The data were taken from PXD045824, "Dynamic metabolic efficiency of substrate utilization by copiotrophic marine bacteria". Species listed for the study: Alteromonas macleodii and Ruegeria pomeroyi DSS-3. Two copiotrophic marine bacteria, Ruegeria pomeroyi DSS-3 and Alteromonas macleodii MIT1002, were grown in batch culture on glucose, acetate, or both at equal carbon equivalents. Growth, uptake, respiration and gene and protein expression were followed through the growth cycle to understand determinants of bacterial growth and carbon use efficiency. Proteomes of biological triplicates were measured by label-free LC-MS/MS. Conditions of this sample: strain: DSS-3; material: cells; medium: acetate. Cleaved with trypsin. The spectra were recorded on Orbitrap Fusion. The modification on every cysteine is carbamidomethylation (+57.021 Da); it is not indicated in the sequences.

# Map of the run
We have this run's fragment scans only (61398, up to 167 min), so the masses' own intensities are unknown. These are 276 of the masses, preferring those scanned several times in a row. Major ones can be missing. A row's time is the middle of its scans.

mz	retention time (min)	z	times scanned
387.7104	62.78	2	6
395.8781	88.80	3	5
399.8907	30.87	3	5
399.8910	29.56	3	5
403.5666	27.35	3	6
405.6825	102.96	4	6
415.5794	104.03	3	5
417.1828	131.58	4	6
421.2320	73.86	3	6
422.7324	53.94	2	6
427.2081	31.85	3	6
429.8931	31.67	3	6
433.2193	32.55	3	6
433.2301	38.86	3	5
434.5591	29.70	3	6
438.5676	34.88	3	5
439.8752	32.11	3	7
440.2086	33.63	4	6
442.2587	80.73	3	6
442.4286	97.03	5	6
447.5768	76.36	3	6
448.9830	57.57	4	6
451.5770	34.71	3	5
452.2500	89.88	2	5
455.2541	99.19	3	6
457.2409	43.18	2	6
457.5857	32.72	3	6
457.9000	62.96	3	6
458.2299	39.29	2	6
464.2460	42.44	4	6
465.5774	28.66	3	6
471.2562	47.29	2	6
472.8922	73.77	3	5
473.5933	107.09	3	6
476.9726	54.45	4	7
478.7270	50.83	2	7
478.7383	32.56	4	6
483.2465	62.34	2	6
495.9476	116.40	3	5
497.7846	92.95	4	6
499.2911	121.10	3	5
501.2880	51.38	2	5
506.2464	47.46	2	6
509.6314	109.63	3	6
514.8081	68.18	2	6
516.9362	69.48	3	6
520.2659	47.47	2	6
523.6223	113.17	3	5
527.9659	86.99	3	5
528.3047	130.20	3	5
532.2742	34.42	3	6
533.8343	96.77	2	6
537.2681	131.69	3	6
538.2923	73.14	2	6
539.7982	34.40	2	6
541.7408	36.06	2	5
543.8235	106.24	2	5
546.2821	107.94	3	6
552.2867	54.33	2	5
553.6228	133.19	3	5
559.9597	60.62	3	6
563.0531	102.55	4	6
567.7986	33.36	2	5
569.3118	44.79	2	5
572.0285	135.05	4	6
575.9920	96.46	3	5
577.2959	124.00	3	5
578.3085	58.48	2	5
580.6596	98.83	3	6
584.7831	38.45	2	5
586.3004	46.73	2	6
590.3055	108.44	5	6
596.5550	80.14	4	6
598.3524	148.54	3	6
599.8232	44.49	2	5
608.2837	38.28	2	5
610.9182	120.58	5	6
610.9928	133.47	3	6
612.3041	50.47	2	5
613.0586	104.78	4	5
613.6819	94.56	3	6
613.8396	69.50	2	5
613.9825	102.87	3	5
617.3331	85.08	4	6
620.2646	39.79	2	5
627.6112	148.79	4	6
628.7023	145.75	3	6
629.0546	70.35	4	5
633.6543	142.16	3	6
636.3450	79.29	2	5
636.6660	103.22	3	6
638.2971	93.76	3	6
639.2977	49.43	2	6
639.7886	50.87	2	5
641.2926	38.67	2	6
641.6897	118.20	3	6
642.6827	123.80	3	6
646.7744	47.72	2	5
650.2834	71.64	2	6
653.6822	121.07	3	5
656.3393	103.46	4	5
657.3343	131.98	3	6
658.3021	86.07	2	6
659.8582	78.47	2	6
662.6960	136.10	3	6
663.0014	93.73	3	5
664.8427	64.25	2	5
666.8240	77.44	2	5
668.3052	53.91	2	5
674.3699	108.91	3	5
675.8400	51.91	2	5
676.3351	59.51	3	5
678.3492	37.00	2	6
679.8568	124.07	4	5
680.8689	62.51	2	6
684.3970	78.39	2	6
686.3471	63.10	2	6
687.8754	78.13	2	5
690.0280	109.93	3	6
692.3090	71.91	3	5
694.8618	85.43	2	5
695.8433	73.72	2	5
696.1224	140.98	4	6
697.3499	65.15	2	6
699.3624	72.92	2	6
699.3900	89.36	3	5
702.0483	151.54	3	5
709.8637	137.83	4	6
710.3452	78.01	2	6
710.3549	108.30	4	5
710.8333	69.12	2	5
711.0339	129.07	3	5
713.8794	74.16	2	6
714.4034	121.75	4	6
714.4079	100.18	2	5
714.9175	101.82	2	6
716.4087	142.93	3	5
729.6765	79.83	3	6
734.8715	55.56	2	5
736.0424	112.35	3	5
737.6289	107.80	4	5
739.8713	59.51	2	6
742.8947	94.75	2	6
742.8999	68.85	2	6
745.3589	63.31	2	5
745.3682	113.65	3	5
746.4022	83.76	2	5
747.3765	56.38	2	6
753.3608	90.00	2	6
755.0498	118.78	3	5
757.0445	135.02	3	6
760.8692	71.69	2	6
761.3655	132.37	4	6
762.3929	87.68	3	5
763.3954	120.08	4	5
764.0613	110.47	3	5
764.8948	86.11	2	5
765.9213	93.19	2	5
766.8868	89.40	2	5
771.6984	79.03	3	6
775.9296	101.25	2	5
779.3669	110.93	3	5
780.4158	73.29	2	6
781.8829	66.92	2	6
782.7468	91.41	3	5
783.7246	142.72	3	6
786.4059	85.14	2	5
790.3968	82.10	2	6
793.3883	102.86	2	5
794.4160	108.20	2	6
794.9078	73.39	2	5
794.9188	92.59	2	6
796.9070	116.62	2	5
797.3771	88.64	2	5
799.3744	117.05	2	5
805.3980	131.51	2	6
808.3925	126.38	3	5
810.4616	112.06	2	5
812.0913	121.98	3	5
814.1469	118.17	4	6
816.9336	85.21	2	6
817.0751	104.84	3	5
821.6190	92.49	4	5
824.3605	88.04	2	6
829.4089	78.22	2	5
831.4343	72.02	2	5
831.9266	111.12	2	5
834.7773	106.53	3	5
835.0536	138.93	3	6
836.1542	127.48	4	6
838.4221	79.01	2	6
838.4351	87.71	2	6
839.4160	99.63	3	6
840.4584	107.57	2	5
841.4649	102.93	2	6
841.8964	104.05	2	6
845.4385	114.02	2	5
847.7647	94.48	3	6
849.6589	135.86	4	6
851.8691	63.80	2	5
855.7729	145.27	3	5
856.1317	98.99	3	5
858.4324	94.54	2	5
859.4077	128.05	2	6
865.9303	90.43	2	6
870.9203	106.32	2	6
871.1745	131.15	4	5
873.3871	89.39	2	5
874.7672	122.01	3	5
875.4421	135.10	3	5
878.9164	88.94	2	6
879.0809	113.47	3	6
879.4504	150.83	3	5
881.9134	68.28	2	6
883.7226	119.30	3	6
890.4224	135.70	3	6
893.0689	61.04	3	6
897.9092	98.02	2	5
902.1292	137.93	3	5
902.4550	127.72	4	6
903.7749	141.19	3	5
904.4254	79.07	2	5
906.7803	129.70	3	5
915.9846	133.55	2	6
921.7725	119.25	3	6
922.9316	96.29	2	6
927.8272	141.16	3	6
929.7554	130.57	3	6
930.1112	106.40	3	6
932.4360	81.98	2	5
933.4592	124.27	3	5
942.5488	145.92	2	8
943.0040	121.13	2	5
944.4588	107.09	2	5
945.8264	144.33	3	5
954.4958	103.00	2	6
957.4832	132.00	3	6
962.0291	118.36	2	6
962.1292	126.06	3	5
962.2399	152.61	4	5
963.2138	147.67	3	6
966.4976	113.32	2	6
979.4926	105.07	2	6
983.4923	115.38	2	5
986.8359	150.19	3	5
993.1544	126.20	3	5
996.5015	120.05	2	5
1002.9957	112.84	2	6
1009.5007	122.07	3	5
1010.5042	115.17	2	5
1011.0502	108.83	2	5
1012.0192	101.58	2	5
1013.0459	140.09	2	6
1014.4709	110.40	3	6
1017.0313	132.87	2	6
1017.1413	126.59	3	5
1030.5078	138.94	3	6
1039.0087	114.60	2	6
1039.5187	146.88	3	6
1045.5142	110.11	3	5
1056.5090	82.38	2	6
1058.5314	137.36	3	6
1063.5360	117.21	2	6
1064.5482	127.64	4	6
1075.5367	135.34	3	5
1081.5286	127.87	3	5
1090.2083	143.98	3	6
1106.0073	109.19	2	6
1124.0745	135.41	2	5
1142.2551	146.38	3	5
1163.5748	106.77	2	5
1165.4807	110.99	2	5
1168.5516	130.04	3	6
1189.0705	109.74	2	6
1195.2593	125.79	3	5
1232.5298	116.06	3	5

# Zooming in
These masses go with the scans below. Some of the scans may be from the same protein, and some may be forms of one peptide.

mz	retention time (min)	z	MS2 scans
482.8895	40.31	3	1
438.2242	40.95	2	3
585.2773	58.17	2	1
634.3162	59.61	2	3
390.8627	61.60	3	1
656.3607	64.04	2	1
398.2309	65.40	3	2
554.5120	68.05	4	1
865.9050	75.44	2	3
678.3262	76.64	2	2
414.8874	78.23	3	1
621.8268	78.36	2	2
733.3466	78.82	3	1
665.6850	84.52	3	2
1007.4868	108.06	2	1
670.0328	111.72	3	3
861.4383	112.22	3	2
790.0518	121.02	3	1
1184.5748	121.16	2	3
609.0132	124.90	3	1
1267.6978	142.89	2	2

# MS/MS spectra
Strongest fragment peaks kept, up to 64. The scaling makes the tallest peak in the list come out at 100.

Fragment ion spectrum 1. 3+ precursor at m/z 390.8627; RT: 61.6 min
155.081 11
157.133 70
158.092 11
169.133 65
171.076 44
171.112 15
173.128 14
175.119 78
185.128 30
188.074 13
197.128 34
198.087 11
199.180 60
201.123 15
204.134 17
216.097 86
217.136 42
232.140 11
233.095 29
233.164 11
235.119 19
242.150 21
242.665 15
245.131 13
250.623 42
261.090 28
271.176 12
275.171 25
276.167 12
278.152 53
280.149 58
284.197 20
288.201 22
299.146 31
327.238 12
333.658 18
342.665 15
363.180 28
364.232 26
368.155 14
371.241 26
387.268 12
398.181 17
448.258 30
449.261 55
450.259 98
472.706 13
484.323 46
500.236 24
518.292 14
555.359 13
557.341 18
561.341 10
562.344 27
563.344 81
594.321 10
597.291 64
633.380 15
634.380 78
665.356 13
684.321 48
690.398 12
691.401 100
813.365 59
Interpreted peaks: 175.119 (y_1); 232.140 (y_2); 363.180 (y_3); 500.236 (y_4); 250.623 (y_4^2); 597.291 (y_5); 299.146 (y_5^2); 684.321 (y_6); 342.665 (y_6^2); 813.365 (y_7); 472.706 (y_8^2); 158.092 (y_1-17); 333.658 (y_6-18^2); 398.181 (y_7-18^2); 199.180 (a_2)
Call: ILMESPHMGR
Probability correct: 0.99
From: MiaB-like tRNA modifying enzyme (SPO0277, Q5LX67)

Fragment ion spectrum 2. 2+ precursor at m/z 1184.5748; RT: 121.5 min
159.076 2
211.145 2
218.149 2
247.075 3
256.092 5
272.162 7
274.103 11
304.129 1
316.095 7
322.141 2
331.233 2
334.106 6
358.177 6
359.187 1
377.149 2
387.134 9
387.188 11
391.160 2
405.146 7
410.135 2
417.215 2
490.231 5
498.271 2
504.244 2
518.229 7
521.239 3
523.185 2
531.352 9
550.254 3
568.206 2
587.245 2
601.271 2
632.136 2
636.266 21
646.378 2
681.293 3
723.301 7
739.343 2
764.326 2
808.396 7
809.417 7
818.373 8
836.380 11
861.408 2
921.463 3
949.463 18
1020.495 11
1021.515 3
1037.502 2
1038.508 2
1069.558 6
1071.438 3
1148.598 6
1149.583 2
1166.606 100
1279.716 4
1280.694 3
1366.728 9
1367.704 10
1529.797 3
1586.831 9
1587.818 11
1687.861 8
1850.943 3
Interpreted peaks: 218.149 (y_2); 331.233 (y_3); 531.352 (y_5); 646.378 (y_6); 1069.558 (y_9); 1166.606 (y_10); 1279.716 (y_11); 1366.728 (y_12); 1529.797 (y_13); 1586.831 (y_14); 1687.861 (y_15); 1850.943 (y_16); 247.075 (b_2); 334.106 (b_3); 405.146 (b_4); 518.229 (b_5); 681.293 (b_6); 1148.598 (y_10-18); 1149.583 (y_10-17); 316.095 (b_3-18); 387.134 (b_4-18); 764.326 (b_7-18); 1071.438 (b_10-18); 377.149 (a_4); 490.231 (a_5); 159.076 (int. SA); 211.145 (int. IP); 256.092 (int. DSA-18); 272.162 (int. SAL); 274.103 (int. DSA); 304.129 (int. YTG-18); 322.141 (int. YTG); 358.177 (int. PPY); 387.188 (int. DSAL); 521.239 (int. PPYY); 636.266 (int. PPYYD); 723.301 (int. PPYYDS)
Call: MDSALYTGYSIPPYYDSLIAK
Probability correct: 0.99
From: Biotin carboxylase (accC, Q5LUP3)

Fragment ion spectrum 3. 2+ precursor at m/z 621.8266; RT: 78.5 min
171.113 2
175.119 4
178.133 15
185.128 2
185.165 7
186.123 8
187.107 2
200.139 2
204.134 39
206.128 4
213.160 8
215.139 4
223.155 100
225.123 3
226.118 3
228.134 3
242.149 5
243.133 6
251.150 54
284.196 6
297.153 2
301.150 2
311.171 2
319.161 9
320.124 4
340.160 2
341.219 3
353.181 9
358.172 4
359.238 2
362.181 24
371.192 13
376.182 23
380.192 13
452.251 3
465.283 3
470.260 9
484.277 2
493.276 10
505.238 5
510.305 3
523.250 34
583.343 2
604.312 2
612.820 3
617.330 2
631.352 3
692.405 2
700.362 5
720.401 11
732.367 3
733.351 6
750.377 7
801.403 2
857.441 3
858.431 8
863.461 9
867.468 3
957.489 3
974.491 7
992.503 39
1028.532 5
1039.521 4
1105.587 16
Interpreted peaks: 204.134 (y_2); 319.161 (y_3); 376.182 (y_4); 523.250 (y_5); 750.377 (y_7); 863.461 (y_8); 992.503 (y_9); 1105.587 (y_10); 251.150 (b_2); 380.192 (b_3); 493.276 (b_4); 311.171 (b_5^2); 720.401 (b_6); 867.468 (b_7); 1039.521 (b_9); 186.123 (y_2-18); 187.107 (y_2-17); 301.150 (y_3-18); 358.172 (y_4-18); 505.238 (y_5-18); 732.367 (y_7-18); 733.351 (y_7-17); 974.491 (y_9-18); 362.181 (b_3-18); 604.312 (b_5-17); 223.155 (a_2); 465.283 (a_4); 692.405 (a_6); 612.820 (parent-18^2); 200.139 (int. QV-28); 215.139 (int. IE-28); 225.123 (int. IE-18); 228.134 (int. QV); 242.149 (int. IQ); 243.133 (int. IE); 320.124 (int. FGD); 341.219 (int. IQV); 353.181 (int. EIQ-18); 371.192 (int. EIQ); 470.260 (int. EIQV); 484.277 (int. IEIQ)
Call: HIEIQVFGDGK
Probability correct: 0.99
From: Biotin carboxylase (accC, Q5LUP3)

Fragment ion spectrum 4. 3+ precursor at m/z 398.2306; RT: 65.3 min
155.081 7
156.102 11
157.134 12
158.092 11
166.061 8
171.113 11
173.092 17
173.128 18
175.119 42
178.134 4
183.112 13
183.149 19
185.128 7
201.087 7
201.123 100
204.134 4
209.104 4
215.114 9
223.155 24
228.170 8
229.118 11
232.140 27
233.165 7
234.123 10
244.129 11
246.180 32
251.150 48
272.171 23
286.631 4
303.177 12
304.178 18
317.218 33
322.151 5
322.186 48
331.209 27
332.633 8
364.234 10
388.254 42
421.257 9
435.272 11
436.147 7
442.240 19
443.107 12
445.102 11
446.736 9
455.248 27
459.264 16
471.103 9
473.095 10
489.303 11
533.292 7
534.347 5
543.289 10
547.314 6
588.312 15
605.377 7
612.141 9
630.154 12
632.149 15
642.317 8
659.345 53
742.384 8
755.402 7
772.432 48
Interpreted peaks: 175.119 (y_1); 232.140 (y_2); 331.209 (y_3); 459.264 (y_4); 588.312 (y_5); 659.345 (y_6); 772.432 (y_7); 455.248 (y_8^2); 547.314 (y_10^2); 171.113 (b_2); 421.257 (b_4); 534.347 (b_5); 605.377 (b_6); 158.092 (y_1-17); 215.114 (y_2-17); 442.240 (y_4-17); 642.317 (y_6-17); 755.402 (y_7-17); 446.736 (y_8-17^2); 322.186 (int. ALH); 364.234 (int. LHL); 435.272 (int. ALHL)
Call: VALHLAEQVGR
Probability correct: 0.99
From: MiaB-like tRNA modifying enzyme (SPO0277, Q5LX67)

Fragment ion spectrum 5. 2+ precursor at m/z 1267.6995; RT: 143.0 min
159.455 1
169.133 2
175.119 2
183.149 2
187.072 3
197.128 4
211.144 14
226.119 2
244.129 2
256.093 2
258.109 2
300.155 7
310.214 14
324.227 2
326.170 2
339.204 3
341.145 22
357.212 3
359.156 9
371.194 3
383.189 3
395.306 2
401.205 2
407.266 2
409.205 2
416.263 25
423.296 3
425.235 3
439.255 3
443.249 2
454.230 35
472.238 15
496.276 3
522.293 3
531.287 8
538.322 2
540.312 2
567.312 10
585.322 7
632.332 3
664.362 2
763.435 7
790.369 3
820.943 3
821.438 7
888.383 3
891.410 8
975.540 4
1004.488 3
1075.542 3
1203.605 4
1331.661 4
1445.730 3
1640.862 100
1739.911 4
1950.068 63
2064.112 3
Interpreted peaks: 175.119 (y_1); 416.263 (y_4); 531.287 (y_5); 790.369 (y_8); 891.410 (y_9); 1004.488 (y_10); 1075.542 (y_11); 1203.605 (y_12); 1331.661 (y_13); 1640.862 (y_16); 820.943 (y_16^2); 1739.911 (y_17); 1950.068 (y_19); 975.540 (y_19^2); 300.155 (b_3); 371.194 (b_4); 472.238 (b_5); 585.322 (b_6); 454.230 (b_5-18); 567.312 (b_6-18); 664.362 (b_7-18); 169.133 (int. VP-28); 183.149 (int. LP-28); 187.072 (int. DA); 197.128 (int. VP); 211.144 (int. LP); 226.119 (int. AAT-18); 244.129 (int. AAT); 258.109 (int. DAA); 310.214 (int. PLV); 324.227 (int. LPL); 357.212 (int. AATL); 359.156 (int. DAAT); 407.266 (int. PLVP); 423.296 (int. LPLV)
Call: IDAATLPLVPVIQQALTSGDDGALR
Probability correct: 0.99
From: Phosphatidate cytidylyltransferase (SPO1674, Q5LSU2)

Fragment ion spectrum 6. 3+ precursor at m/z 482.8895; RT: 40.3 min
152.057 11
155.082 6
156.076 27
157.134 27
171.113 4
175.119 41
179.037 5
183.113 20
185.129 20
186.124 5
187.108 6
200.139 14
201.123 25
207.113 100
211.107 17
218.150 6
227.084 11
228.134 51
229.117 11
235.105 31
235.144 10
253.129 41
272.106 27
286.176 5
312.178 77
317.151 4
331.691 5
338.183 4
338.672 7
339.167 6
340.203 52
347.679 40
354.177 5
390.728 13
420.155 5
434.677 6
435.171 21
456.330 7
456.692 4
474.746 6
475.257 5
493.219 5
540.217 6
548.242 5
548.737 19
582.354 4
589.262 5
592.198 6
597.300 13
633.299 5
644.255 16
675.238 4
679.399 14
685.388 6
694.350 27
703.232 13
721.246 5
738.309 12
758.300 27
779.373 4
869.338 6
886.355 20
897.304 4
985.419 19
Interpreted peaks: 175.119 (y_1); 312.178 (y_2); 644.255 (y_5); 758.300 (y_6); 886.355 (y_7); 985.419 (y_8); 493.219 (y_8^2); 235.105 (b_2); 869.338 (y_7-17); 434.677 (y_7-18^2); 435.171 (y_7-17^2); 548.242 (y_9-18^2); 548.737 (y_9-17^2); 207.113 (a_2)
Call: AYVQVQNGCDHR
Probability correct: 0.99
From: MiaB-like tRNA modifying enzyme (SPO0277, Q5LX67)

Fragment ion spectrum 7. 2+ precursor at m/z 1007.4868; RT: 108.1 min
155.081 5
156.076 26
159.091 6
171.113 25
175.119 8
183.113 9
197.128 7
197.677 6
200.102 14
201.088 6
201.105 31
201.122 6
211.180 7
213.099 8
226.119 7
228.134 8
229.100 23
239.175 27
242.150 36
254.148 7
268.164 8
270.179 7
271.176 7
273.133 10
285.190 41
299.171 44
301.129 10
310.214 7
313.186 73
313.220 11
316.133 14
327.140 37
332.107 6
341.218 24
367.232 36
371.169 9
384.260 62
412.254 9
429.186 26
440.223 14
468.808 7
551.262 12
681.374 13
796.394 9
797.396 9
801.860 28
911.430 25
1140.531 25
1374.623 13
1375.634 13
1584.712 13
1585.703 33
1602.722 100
Interpreted peaks: 156.076 (y_1); 213.099 (y_2); 327.140 (y_3); 440.223 (y_4); 681.374 (y_6); 796.394 (y_7); 911.430 (y_8); 1140.531 (y_10); 1374.623 (y_12); 1602.722 (y_14); 801.860 (y_14^2); 171.113 (b_2); 242.150 (b_3); 299.171 (b_4); 412.254 (b_5); 551.262 (y_5-17); 1584.712 (y_14-18); 1585.703 (y_14-17); 271.176 (a_4); 384.260 (a_5); 200.102 (int. AAG); 201.105 (int. PM-28); 228.134 (int. IN); 229.100 (int. PM); 268.164 (int. GLP); 313.186 (int. AAGL); 316.133 (int. PMS); 797.396 (y_7 isotope); 1375.634 (y_12 isotope)
Call: VAAGLPMSFTQDDLQINGH
Probability correct: 0.99
From: Biotin carboxylase (accC, Q5LUP3)

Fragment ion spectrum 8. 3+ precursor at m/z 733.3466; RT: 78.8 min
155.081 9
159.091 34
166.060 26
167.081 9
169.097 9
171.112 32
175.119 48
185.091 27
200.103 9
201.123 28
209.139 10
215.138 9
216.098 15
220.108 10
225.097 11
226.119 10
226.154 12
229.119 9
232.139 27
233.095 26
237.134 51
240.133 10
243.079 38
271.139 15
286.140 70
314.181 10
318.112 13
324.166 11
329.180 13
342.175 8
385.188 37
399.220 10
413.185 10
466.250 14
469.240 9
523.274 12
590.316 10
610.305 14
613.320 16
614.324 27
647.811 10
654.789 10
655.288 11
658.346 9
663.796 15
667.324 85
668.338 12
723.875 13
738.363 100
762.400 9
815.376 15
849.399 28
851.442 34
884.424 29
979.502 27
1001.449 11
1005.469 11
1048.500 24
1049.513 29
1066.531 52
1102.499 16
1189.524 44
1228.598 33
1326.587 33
Interpreted peaks: 175.119 (y_1); 613.320 (y_5); 815.376 (y_7); 1001.449 (y_9); 1102.499 (y_10); 1189.524 (y_11); 1326.587 (y_12); 663.796 (y_12^2); 884.424 (y_17^2); 318.112 (b_3); 654.789 (y_12-18^2); 655.288 (y_12-17^2); 243.079 (b_2-18); 413.185 (b_4-18); 233.095 (a_2); 324.166 (int. VHS)
Call: EMGIATVAVHSTADSDAMHVR
Probability correct: 0.90
From: Biotin carboxylase (accC, Q5LUP3)
Another precursor seems to contribute: GLDLSQIAGSGPHGR/2 at m/z 732.88, with 171.112 (b_2); 232.139 (y_2); 286.140 (b_3); 466.250 (y_4); 523.274 (y_5); 610.305 (y_6); 667.324 (y_7); 738.363 (y_8); 851.442 (y_9); 979.502 (y_10); 1066.531 (y_11)

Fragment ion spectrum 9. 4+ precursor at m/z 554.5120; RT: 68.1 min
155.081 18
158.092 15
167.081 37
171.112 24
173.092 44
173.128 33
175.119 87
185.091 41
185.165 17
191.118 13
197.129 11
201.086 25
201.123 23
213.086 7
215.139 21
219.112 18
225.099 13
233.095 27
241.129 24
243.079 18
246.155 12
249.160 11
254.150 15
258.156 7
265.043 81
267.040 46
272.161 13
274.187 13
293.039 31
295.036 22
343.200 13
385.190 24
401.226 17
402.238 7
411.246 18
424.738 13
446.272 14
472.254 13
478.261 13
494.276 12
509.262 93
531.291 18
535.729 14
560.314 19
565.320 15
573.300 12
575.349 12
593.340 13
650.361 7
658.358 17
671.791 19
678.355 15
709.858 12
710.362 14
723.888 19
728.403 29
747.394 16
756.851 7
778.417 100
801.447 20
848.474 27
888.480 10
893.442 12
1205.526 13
Interpreted peaks: 175.119 (y_1); 274.187 (y_2); 411.246 (y_3); 1205.526 (y_11); 671.791 (y_12^2); 756.851 (y_14^2); 158.092 (y_1-17); 565.320 (y_5-64); 243.079 (b_2-18); 233.095 (a_2)
Call: EMGIATVAVHSTADSDAM[Oxidation]HVR at M+1
Probability correct: 0.75
Runners-up: none of these 0.25
From: Biotin carboxylase (accC, Q5LUP3), if the peptide is right

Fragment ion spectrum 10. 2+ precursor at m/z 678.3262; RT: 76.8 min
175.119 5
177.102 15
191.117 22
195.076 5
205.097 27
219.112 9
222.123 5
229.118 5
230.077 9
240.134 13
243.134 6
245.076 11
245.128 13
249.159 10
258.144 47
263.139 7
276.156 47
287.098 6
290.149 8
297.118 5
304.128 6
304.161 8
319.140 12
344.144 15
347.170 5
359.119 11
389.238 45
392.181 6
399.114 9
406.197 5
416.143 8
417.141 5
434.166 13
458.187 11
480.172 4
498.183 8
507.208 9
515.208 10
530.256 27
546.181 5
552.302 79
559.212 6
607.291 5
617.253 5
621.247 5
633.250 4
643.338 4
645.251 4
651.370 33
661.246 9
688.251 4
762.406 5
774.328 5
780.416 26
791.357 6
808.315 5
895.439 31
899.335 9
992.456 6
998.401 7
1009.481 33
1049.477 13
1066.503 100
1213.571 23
Interpreted peaks: 276.156 (y_2); 389.238 (y_3); 552.302 (y_4); 651.370 (y_5); 780.416 (y_6); 895.439 (y_7); 1009.481 (y_8); 1066.503 (y_9); 1213.571 (y_10); 607.291 (y_10^2); 290.149 (b_3); 347.170 (b_4); 258.144 (y_2-18); 762.406 (y_6-18); 992.456 (y_8-17); 1049.477 (y_9-17); 559.212 (b_6-17); 688.251 (b_7-17); 177.102 (int. FG-28); 191.117 (int. AF-28); 205.097 (int. FG); 219.112 (int. AF); 229.118 (int. EV); 230.077 (int. ND); 243.134 (int. IE); 245.076 (int. DE); 263.139 (int. VY); 287.098 (int. GND); 319.140 (int. FGN); 344.144 (int. DEV); 359.119 (int. NDE); 392.181 (int. EVY); 406.197 (int. YIE); 416.143 (int. GNDE); 434.166 (int. FGND); 458.187 (int. NDEV); 507.208 (int. DEVY)
Call: AAFGNDEVYIEK
Probability correct: 0.99
From: Biotin carboxylase (accC, Q5LUP3)
Another precursor seems to contribute: TDETHDEAVFNQIPEER/3 at m/z 677.31, with 175.119 (y_1); 304.161 (y_2); 530.256 (y_4); 643.338 (y_5); 899.335 (b_8); 998.401 (b_9)

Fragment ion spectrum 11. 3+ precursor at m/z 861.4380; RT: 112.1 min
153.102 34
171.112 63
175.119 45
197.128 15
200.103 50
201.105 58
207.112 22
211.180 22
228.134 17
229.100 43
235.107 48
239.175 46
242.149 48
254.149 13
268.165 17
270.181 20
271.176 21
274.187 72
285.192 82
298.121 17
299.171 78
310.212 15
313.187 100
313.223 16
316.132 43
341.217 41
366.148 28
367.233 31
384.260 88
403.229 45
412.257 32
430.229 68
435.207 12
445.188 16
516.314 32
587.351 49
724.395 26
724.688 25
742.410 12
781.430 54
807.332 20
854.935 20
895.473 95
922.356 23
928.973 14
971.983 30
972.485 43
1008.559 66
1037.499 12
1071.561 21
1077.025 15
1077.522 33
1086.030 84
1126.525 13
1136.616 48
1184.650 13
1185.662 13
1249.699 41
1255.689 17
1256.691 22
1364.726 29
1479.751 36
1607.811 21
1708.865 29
Compared with scan 7, this peptide measures about 568.33 Da heavier. The peaks in common include scan 7's b_2, b_3, b_4 and b_5. Shifted by that mass: scan 7's y_2 to 781.430 (y_7 here), y_3 to 895.473 (y_8 here), y_4 to 1008.559 (y_9 here), y_6 to 1249.699 (y_11 here), y_7 to 1364.726 (y_12 here).
Interpreted peaks: 175.119 (y_1); 274.187 (y_2); 403.229 (y_3); 516.314 (y_4); 587.351 (y_5); 781.430 (y_7); 895.473 (y_8); 1008.559 (y_9); 1136.616 (y_10); 1249.699 (y_11); 1364.726 (y_12); 1479.751 (y_13); 1607.811 (y_14); 1708.865 (y_15); 854.935 (y_15^2); 971.983 (y_17^2); 1037.499 (y_18^2); 1086.030 (y_19^2); 171.112 (b_2); 242.149 (b_3); 299.171 (b_4); 412.257 (b_5); 1077.025 (y_19-18^2); 1077.522 (y_19-17^2); 153.102 (b_2-18); 271.176 (a_4); 384.260 (a_5); 200.103 (int. AAG); 201.105 (int. PM-28); 228.134 (int. IN); 229.100 (int. PM); 268.165 (int. GLP); 298.121 (int. PMS-18); 313.187 (int. AAGL); 316.132 (int. PMS); 972.485 (y_17^2 isotope)
Call: VAAGLPMSFTQDDLQINGHAIEVR
Probability correct: 0.99
From: Biotin carboxylase (accC, Q5LUP3)
Another precursor seems to contribute: YAMVALTDIALQPADK/2 at m/z 860.45, with 235.107 (b_2); 366.148 (b_3); 430.229 (y_4); 742.410 (y_7); 1071.561 (y_10); 1184.650 (y_11); 1255.689 (y_12)

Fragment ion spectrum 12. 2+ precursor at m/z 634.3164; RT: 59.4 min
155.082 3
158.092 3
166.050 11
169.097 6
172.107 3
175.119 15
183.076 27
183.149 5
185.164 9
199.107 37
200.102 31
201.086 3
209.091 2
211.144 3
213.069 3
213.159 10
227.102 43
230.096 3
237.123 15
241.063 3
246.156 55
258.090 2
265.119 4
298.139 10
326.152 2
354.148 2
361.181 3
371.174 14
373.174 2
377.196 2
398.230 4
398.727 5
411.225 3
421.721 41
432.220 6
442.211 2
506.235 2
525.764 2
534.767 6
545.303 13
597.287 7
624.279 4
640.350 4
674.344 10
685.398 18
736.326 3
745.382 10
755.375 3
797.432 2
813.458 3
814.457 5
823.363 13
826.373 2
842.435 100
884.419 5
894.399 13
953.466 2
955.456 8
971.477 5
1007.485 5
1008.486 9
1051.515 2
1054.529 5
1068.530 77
Interpreted peaks: 175.119 (y_1); 246.156 (y_2); 361.181 (y_3); 432.220 (y_4); 545.303 (y_5); 674.344 (y_6); 745.382 (y_7); 842.435 (y_8); 421.721 (y_8^2); 971.477 (y_9); 1068.530 (y_10); 534.767 (y_10^2); 200.102 (b_2); 158.092 (y_1-17); 953.466 (y_9-18); 525.764 (y_10-18^2); 183.076 (b_2-17); 172.107 (a_2); 169.097 (int. PA); 199.107 (int. PE-28); 201.086 (int. AE); 209.091 (int. PE-18); 227.102 (int. PE); 298.139 (int. EPA); 411.225 (int. PAEL); 597.287 (int. PAELAD)
Call: AQPEPAELADAR
Probability correct: 0.99
From: Phosphatidate cytidylyltransferase (SPO1674, Q5LSU2)
Another precursor seems to contribute: CPLASTEEMAR/2 at m/z 632.79, with 258.090 (b_2); 371.174 (b_3); 377.196 (y_3); 442.211 (b_4); 506.235 (y_4); 736.326 (y_6); 823.363 (y_7); 894.399 (y_8); 1007.485 (y_9)

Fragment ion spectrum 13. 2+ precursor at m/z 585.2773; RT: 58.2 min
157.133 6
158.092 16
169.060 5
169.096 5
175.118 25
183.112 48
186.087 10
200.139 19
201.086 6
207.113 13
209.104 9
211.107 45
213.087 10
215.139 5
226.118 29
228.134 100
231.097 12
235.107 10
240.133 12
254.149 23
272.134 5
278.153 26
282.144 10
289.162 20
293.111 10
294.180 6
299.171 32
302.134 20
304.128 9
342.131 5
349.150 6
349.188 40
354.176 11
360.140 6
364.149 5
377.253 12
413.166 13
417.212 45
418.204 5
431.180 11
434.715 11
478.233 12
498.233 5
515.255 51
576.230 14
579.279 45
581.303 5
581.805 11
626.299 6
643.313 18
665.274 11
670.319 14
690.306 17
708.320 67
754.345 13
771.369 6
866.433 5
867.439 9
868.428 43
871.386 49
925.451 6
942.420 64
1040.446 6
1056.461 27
Interpreted peaks: 278.153 (y_2); 349.188 (y_3); 478.233 (y_4); 579.279 (y_5); 708.320 (y_6); 871.386 (y_7); 942.420 (y_8); 1056.461 (y_9); 228.134 (b_2); 299.171 (b_3); 690.306 (y_6-18); 211.107 (b_2-17); 282.144 (b_3-17); 200.139 (a_2); 158.092 (int. NA-28); 186.087 (int. NA); 201.086 (int. EA); 207.113 (int. AY-28); 213.087 (int. ET-18); 231.097 (int. ET); 235.107 (int. AY); 293.111 (int. YE); 302.134 (int. TEA); 342.131 (int. ETE-18); 349.150 (int. NAY); 360.140 (int. ETE); 364.149 (int. AYE); 431.180 (int. ETEA)
Call: LNAYETEAMK
Probability correct: 0.99
From: MiaB-like tRNA modifying enzyme (SPO0277, Q5LX67)
Another precursor seems to contribute: EGFEKPPVPQQPENR/3 at m/z 584.63, with 175.118 (y_1); 289.162 (y_2); 418.204 (y_3); 515.255 (y_4); 643.313 (y_5); 771.369 (y_6); 868.428 (y_7)

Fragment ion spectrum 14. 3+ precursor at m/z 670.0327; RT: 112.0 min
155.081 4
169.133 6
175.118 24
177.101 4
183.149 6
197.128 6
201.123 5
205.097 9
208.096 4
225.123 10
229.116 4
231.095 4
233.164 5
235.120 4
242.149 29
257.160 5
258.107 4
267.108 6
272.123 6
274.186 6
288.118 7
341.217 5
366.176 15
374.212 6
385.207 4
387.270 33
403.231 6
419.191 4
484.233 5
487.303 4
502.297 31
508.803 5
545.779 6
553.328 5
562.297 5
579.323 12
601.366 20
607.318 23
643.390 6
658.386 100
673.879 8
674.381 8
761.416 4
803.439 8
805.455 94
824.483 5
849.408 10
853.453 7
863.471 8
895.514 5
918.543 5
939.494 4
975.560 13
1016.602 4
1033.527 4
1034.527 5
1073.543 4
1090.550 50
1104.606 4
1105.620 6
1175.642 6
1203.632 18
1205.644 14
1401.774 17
Interpreted peaks: 175.118 (y_1); 274.186 (y_2); 387.270 (y_3); 502.297 (y_4); 601.366 (y_5); 658.386 (y_6); 805.455 (y_7); 403.231 (y_7^2); 918.543 (y_8); 975.560 (y_9); 1104.606 (y_10); 1205.644 (y_11); 1401.774 (y_13); 242.149 (b_2); 341.217 (b_3); 607.318 (b_5); 803.439 (b_7); 1033.527 (b_9); 1090.550 (b_10); 545.779 (b_10^2); 1203.632 (b_11); 257.160 (y_2-17); 939.494 (y_17-17^2); 225.123 (b_2-17); 579.323 (a_5); 1175.642 (a_11); 169.133 (int. PV-28); 177.101 (int. FG-28); 197.128 (int. PV); 201.123 (int. VT); 205.097 (int. FG); 229.116 (int. VE); 231.095 (int. TE); 235.120 (int. HP); 267.108 (int. EH); 272.123 (int. GVD); 288.118 (int. TEG); 366.176 (int. VEH); 385.207 (int. GVDL); 419.191 (int. FGVD)
Call: LQVEHPVTEGIFGVDLVR
Probability correct: 0.99
From: Biotin carboxylase (accC, Q5LUP3)
Another precursor seems to contribute: VKAGYDFGPVLGYGVLGAAR/3 at m/z 670.70, with 374.212 (y_4); 643.390 (y_7); 863.471 (y_9); 1034.527 (b_10)

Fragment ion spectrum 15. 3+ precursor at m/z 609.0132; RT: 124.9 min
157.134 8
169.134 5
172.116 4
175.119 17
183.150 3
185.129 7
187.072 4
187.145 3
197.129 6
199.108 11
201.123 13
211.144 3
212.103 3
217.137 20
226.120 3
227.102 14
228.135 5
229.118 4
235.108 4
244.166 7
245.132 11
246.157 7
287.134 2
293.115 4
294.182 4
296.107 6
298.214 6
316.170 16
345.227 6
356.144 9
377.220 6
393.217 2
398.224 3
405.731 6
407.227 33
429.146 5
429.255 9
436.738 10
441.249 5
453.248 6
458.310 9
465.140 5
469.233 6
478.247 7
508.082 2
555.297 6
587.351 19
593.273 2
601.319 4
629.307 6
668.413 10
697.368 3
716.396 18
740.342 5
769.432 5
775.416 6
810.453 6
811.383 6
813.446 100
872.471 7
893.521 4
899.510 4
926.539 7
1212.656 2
Interpreted peaks: 175.119 (y_1); 246.157 (y_2); 345.227 (y_3); 458.310 (y_4); 587.351 (y_5); 294.182 (y_5^2); 716.396 (y_6); 813.446 (y_7); 407.227 (y_7^2); 926.539 (y_8); 1212.656 (y_12); 245.132 (b_2); 316.170 (b_3); 429.255 (b_4); 899.510 (b_10); 398.224 (y_7-18^2); 810.453 (b_9-18); 217.137 (a_2); 157.134 (int. LA-28); 183.150 (int. LP-28); 185.129 (int. LA); 199.108 (int. PE-28); 211.144 (int. LP); 227.102 (int. PE); 287.134 (int. AGTG); 298.214 (int. LAL); 356.144 (int. PEE); 469.233 (int. LPEE)
Call: MLALIAGTGALPEELVAR
Probability correct: 0.99
From: Phosphatidate cytidylyltransferase (SPO1674, Q5LSU2)

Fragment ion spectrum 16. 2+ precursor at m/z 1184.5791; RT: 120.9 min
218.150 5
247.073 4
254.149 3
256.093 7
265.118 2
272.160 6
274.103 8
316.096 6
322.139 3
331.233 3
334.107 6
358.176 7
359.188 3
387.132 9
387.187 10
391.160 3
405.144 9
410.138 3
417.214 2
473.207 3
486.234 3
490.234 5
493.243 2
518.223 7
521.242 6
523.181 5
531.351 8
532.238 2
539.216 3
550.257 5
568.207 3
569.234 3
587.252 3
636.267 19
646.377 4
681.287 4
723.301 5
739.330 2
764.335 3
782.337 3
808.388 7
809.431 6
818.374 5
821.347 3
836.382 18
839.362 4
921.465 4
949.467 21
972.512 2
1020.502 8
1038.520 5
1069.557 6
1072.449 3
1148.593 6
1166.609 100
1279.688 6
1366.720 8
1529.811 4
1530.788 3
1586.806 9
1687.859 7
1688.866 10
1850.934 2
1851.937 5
Same precursor as scan 2. Recurring here: that scan's y_6, y_9, y_10, y_12, y_13, y_14, y_15 and y_16.
Interpreted peaks: 218.150 (y_2); 331.233 (y_3); 531.351 (y_5); 646.377 (y_6); 809.431 (y_7); 972.512 (y_8); 1069.557 (y_9); 1166.609 (y_10); 1279.688 (y_11); 1366.720 (y_12); 1529.811 (y_13); 1586.806 (y_14); 1687.859 (y_15); 1850.934 (y_16); 247.073 (b_2); 334.107 (b_3); 405.144 (b_4); 518.223 (b_5); 681.287 (b_6); 782.337 (b_7); 839.362 (b_8); 1148.593 (y_10-18); 316.096 (b_3-18); 387.132 (b_4-18); 764.335 (b_7-18); 821.347 (b_8-18); 490.234 (a_5); 254.149 (int. SAL-18); 256.093 (int. DSA-18); 265.118 (int. YT); 272.160 (int. SAL); 274.103 (int. DSA); 322.139 (int. YTG); 358.176 (int. PPY); 387.187 (int. DSAL); 521.242 (int. PPYY); 539.216 (int. PYYD); 636.267 (int. PPYYD); 723.301 (int. PPYYDS); 739.330 (int. PYYDSL); 1688.866 (y_15 isotope)
Call: MDSALYTGYSIPPYYDSLIAK
Probability correct: 0.99
From: Biotin carboxylase (accC, Q5LUP3)

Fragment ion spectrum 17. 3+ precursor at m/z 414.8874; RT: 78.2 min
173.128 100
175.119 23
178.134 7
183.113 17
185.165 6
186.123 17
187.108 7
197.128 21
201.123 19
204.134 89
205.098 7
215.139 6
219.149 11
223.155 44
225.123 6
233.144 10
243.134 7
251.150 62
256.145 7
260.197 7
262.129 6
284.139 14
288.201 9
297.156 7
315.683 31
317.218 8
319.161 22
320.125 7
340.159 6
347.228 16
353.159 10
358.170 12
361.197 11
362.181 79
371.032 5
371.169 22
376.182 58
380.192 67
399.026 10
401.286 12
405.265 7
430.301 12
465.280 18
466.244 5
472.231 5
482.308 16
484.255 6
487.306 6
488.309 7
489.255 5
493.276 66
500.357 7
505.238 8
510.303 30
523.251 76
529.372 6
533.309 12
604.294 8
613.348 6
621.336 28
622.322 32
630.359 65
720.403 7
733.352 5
Same neutral mass as scan 3, at another charge and at about the same time. Recurring here: that scan's b_2, b_3, b_4, b_6, y_2, y_3, y_4 and y_5.
Interpreted peaks: 204.134 (y_2); 319.161 (y_3); 376.182 (y_4); 523.251 (y_5); 262.129 (y_5^2); 622.322 (y_6); 251.150 (b_2); 380.192 (b_3); 493.276 (b_4); 621.336 (b_5); 720.403 (b_6); 186.123 (y_2-18); 187.108 (y_2-17); 358.170 (y_4-18); 505.238 (y_5-18); 733.352 (y_7-17); 362.181 (b_3-18); 223.155 (a_2); 465.280 (a_4); 205.098 (int. FG); 215.139 (int. IE-28); 225.123 (int. IE-18); 243.134 (int. IE); 320.125 (int. FGD)
Call: HIEIQVFGDGK
Probability correct: 0.99
From: Biotin carboxylase (accC, Q5LUP3)

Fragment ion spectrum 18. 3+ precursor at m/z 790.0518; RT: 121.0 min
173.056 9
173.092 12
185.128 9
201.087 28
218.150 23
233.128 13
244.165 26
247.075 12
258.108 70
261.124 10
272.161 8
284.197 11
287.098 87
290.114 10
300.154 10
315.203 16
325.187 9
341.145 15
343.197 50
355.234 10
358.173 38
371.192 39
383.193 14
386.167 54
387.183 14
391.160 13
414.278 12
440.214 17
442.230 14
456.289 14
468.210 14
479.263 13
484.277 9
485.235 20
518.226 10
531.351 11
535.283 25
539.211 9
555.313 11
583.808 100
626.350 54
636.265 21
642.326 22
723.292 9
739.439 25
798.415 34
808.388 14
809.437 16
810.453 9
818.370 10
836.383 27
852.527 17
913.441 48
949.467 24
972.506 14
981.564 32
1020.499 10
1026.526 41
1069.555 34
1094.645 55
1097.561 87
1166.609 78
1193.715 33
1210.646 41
The same neutral mass as scan 2, in a different charge state and at about the same time. Shared peaks include that scan's b_2, b_5, y_2, y_5, y_9 and y_10.
Interpreted peaks: 218.150 (y_2); 531.351 (y_5); 809.437 (y_7); 972.506 (y_8); 1069.555 (y_9); 535.283 (y_9^2); 1166.609 (y_10); 583.808 (y_10^2); 247.075 (b_2); 518.226 (b_5)
Call: MDSALYTGYSIPPYYDSLIAK
Probability correct: 0.90
From: Biotin carboxylase (accC, Q5LUP3)
Another precursor seems to contribute: AEGLIAIDGVYNAFK/2 at m/z 790.92, with 201.087 (b_2); 258.108 (b_3); 371.192 (b_4); 479.263 (y_4); 484.277 (b_5); 555.313 (b_6); 642.326 (y_5); 798.415 (y_7); 913.441 (y_8); 1026.526 (y_9); 1097.561 (y_10); 1210.646 (y_11)

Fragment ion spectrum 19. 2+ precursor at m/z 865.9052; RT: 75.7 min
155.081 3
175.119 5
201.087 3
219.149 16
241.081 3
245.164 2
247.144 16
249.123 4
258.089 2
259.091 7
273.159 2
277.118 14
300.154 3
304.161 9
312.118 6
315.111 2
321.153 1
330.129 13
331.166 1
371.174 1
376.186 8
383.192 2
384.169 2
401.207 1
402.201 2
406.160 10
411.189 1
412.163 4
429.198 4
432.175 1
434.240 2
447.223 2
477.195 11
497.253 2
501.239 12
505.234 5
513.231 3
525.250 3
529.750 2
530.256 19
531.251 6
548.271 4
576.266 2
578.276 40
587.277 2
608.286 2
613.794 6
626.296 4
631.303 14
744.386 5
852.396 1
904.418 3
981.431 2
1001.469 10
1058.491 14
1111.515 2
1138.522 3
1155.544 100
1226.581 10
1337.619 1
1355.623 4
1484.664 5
Interpreted peaks: 175.119 (y_1); 304.161 (y_2); 530.256 (y_4); 631.303 (y_5); 744.386 (y_6); 904.418 (y_7); 1001.469 (y_8); 501.239 (y_8^2); 1058.491 (y_9); 529.750 (y_9^2); 1155.544 (y_10); 578.276 (y_10^2); 1226.581 (y_11); 613.794 (y_11^2); 1355.623 (y_12); 1484.664 (y_13); 247.144 (b_2); 376.186 (b_3); 505.234 (b_4); 576.266 (b_5); 513.231 (y_4-17); 1138.522 (y_10-17); 1337.619 (y_12-18); 219.149 (a_2); 548.271 (a_5); 155.081 (int. PG); 201.087 (int. EA); 241.081 (int. EE-18); 249.123 (int. FE-28); 258.089 (int. PC); 259.091 (int. EE); 277.118 (int. FE); 312.118 (int. EEA-18); 315.111 (int. GPC); 330.129 (int. EEA); 371.174 (int. PCI); 406.160 (int. FEE); 412.163 (int. PGPC); 477.195 (int. FEEA); 525.250 (int. PGPCI); 626.296 (int. PGPCIT)
Call: VFEEAPGPCITPEER
Probability correct: 0.99
From: Biotin carboxylase (accC, Q5LUP3)

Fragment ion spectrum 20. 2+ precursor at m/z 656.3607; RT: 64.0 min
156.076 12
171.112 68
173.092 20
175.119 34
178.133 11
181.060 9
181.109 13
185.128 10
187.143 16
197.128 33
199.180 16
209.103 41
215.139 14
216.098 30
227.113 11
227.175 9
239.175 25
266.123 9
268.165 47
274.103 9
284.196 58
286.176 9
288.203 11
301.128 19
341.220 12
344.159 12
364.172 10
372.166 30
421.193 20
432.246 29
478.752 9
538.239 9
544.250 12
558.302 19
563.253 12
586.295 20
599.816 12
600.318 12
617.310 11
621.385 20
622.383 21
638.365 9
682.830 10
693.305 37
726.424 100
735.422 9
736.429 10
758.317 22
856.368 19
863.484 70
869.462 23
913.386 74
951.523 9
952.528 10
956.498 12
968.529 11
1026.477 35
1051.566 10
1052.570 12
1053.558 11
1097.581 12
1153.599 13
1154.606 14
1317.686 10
Interpreted peaks: 175.119 (y_1); 726.424 (y_8); 863.484 (y_9); 432.246 (y_9^2); 1097.581 (y_11); 599.816 (y_12^2); 215.139 (b_2); 286.176 (b_3); 586.295 (b_5); 638.365 (y_7-17); 197.128 (b_2-18); 268.165 (b_3-18); 187.143 (a_2); 558.302 (a_5); 372.166 (int. AYH); 600.318 (y_12^2 isotope)
Call: ITAYHAPGGLGVR
Probability correct: 0.99
From: Biotin carboxylase (accC, Q5LUP3)

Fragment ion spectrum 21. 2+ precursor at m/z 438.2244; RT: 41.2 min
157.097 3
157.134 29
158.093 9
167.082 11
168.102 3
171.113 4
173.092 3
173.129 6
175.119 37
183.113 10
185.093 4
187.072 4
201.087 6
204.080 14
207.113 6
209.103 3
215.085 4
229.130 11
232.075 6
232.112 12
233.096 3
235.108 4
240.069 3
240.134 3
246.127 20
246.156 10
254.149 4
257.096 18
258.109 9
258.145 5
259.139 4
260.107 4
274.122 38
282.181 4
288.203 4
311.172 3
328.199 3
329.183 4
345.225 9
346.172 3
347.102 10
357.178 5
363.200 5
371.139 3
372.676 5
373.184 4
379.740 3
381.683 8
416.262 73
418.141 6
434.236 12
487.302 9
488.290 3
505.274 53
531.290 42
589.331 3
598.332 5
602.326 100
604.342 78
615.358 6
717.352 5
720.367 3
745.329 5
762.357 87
Interpreted peaks: 175.119 (y_1); 246.156 (y_2); 345.225 (y_3); 416.262 (y_4); 531.290 (y_5); 602.326 (y_6); 762.357 (y_7); 381.683 (y_7^2); 274.122 (b_2); 158.093 (y_1-17); 229.130 (y_2-17); 328.199 (y_3-17); 745.329 (y_7-17); 372.676 (y_7-18^2); 246.127 (a_2); 171.113 (int. AV); 187.072 (int. AD); 204.080 (int. CA-28); 232.075 (int. CA); 258.109 (int. ADA); 347.102 (int. CAD); 357.178 (int. ADAV); 418.141 (int. CADA)
Call: ICADAVAR
Probability correct: 0.99
From: Biotin carboxylase (accC, Q5LUP3)

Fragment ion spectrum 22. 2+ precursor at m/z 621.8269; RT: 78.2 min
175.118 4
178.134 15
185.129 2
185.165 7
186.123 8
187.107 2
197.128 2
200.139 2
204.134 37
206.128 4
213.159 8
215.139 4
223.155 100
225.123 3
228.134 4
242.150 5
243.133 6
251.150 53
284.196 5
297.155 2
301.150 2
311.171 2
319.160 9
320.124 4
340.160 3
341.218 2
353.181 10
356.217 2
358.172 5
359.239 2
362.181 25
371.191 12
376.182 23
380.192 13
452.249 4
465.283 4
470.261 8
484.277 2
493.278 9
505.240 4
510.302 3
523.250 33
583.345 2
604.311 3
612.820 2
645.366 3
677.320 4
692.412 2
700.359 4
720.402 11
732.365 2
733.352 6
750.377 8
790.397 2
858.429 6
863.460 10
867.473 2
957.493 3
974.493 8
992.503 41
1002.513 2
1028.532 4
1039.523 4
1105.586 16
Same precursor as scan 3 and at about the same time. Recurring here: scan 3's y_2, y_3, y_4, y_5, y_7, y_8, y_9 and y_10.
Interpreted peaks: 204.134 (y_2); 319.160 (y_3); 376.182 (y_4); 523.250 (y_5); 750.377 (y_7); 863.460 (y_8); 992.503 (y_9); 1105.586 (y_10); 251.150 (b_2); 380.192 (b_3); 493.278 (b_4); 311.171 (b_5^2); 720.402 (b_6); 867.473 (b_7); 1039.523 (b_9); 186.123 (y_2-18); 187.107 (y_2-17); 301.150 (y_3-18); 358.172 (y_4-18); 505.240 (y_5-18); 732.365 (y_7-18); 733.352 (y_7-17); 974.493 (y_9-18); 362.181 (b_3-18); 604.311 (b_5-17); 223.155 (a_2); 465.283 (a_4); 692.412 (a_6); 612.820 (parent-18^2); 200.139 (int. QV-28); 215.139 (int. IE-28); 225.123 (int. IE-18); 228.134 (int. QV); 242.150 (int. IQ); 243.133 (int. IE); 320.124 (int. FGD); 341.218 (int. IQV); 353.181 (int. EIQ-18); 356.217 (int. IEI); 371.191 (int. EIQ); 470.261 (int. EIQV); 484.277 (int. IEIQ)
Call: HIEIQVFGDGK
Probability correct: 0.99
From: Biotin carboxylase (accC, Q5LUP3)

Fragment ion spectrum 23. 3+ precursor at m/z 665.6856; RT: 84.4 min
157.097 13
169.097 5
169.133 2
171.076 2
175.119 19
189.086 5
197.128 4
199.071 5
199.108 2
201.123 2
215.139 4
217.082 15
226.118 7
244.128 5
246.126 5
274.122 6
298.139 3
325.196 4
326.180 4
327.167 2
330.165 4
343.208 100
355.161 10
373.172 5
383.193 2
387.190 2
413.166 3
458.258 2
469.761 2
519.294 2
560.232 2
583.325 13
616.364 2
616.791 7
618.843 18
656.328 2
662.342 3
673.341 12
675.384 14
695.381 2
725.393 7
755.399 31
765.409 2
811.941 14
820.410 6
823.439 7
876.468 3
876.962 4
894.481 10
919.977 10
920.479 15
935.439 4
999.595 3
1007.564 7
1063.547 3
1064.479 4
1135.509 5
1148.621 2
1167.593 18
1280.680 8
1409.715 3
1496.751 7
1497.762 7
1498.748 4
Interpreted peaks: 175.119 (y_1); 343.208 (y_3); 725.393 (y_7); 469.761 (y_9^2); 519.294 (y_10^2); 583.325 (y_12^2); 618.843 (y_13^2); 675.384 (y_14^2); 755.399 (y_15^2); 811.941 (y_16^2); 876.468 (y_17^2); 919.977 (y_18^2); 157.097 (b_2); 244.128 (b_3); 373.172 (b_4); 325.196 (y_3-18); 326.180 (y_3-17); 1148.621 (y_12-17); 226.118 (b_3-18); 355.161 (b_4-18); 169.097 (int. PA); 189.086 (int. SE-28); 199.071 (int. SE-18); 217.082 (int. SE); 246.126 (int. IC-28); 274.122 (int. IC); 330.165 (int. SEI); 383.193 (int. PAVD); 876.962 (y_17^2 isotope); 920.479 (y_18^2 isotope)
Call: GVSEICLAGAVGRPAVDPAR
Probability correct: 0.99
From: Phosphatidate cytidylyltransferase (SPO1674, Q5LSU2)
Another precursor seems to contribute: VPAEDFPALCGR/2 at m/z 666.32, with 197.128 (b_2); 673.341 (y_6); 820.410 (y_7); 935.439 (y_8); 1064.479 (y_9)

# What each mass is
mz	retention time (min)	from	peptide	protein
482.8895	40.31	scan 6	AYVQVQNGCDHR	MiaB-like tRNA modifying enzyme (Q5LX67)
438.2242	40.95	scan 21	ICADAVAR	accC
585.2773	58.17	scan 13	LNAYETEAMK	MiaB-like tRNA modifying enzyme (Q5LX67)
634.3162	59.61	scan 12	AQPEPAELADAR	Phosphatidate cytidylyltransferase (Q5LSU2)
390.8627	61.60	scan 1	ILMESPHMGR	MiaB-like tRNA modifying enzyme (Q5LX67)
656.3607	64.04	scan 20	ITAYHAPGGLGVR	accC
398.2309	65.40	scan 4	VALHLAEQVGR	MiaB-like tRNA modifying enzyme (Q5LX67)
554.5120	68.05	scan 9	EMGIATVAVHSTADSDAM[Oxidation]HVR at M+1 (uncertain)	accC, if the peptide is right
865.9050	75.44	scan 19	VFEEAPGPCITPEER	accC
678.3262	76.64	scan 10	AAFGNDEVYIEK	accC
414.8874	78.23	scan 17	HIEIQVFGDGK	accC
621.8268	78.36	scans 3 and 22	HIEIQVFGDGK	accC
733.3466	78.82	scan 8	EMGIATVAVHSTADSDAMHVR	accC
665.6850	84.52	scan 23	GVSEICLAGAVGRPAVDPAR	Phosphatidate cytidylyltransferase (Q5LSU2)
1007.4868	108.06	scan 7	VAAGLPMSFTQDDLQINGH	accC
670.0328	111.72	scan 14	LQVEHPVTEGIFGVDLVR	accC
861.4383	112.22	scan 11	VAAGLPMSFTQDDLQINGHAIEVR	accC
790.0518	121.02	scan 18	MDSALYTGYSIPPYYDSLIAK	accC
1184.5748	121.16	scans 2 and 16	MDSALYTGYSIPPYYDSLIAK	accC
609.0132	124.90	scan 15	MLALIAGTGALPEELVAR	Phosphatidate cytidylyltransferase (Q5LSU2)
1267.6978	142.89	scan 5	IDAATLPLVPVIQQALTSGDDGALR	Phosphatidate cytidylyltransferase (Q5LSU2)

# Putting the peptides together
- Scans 1, 4, 6 and 13: 4 peptides of MiaB-like tRNA modifying enzyme (SPO0277, Q5LX67). These scans cover residues 13-22, 139-150, 362-372 and 376-385 of its 418 residues.
- Scans 2, 3, 7, 8, 10, 11, 14, 16, 17, 18, 19, 20, 21 and 22: 10 peptides of Biotin carboxylase (accC, Q5LUP3). These scans cover residues 23-43, 190-201, 208-218, 238-252, 258-265, 292-309, 314-337 and 353-386 of its 449 residues. Scan 9 may belong here too.
- Scans 5, 12, 15 and 23: 4 peptides of Phosphatidate cytidylyltransferase (SPO1674, Q5LSU2). These scans cover residues 1-18, 58-102 and 135-146 of its 264 residues.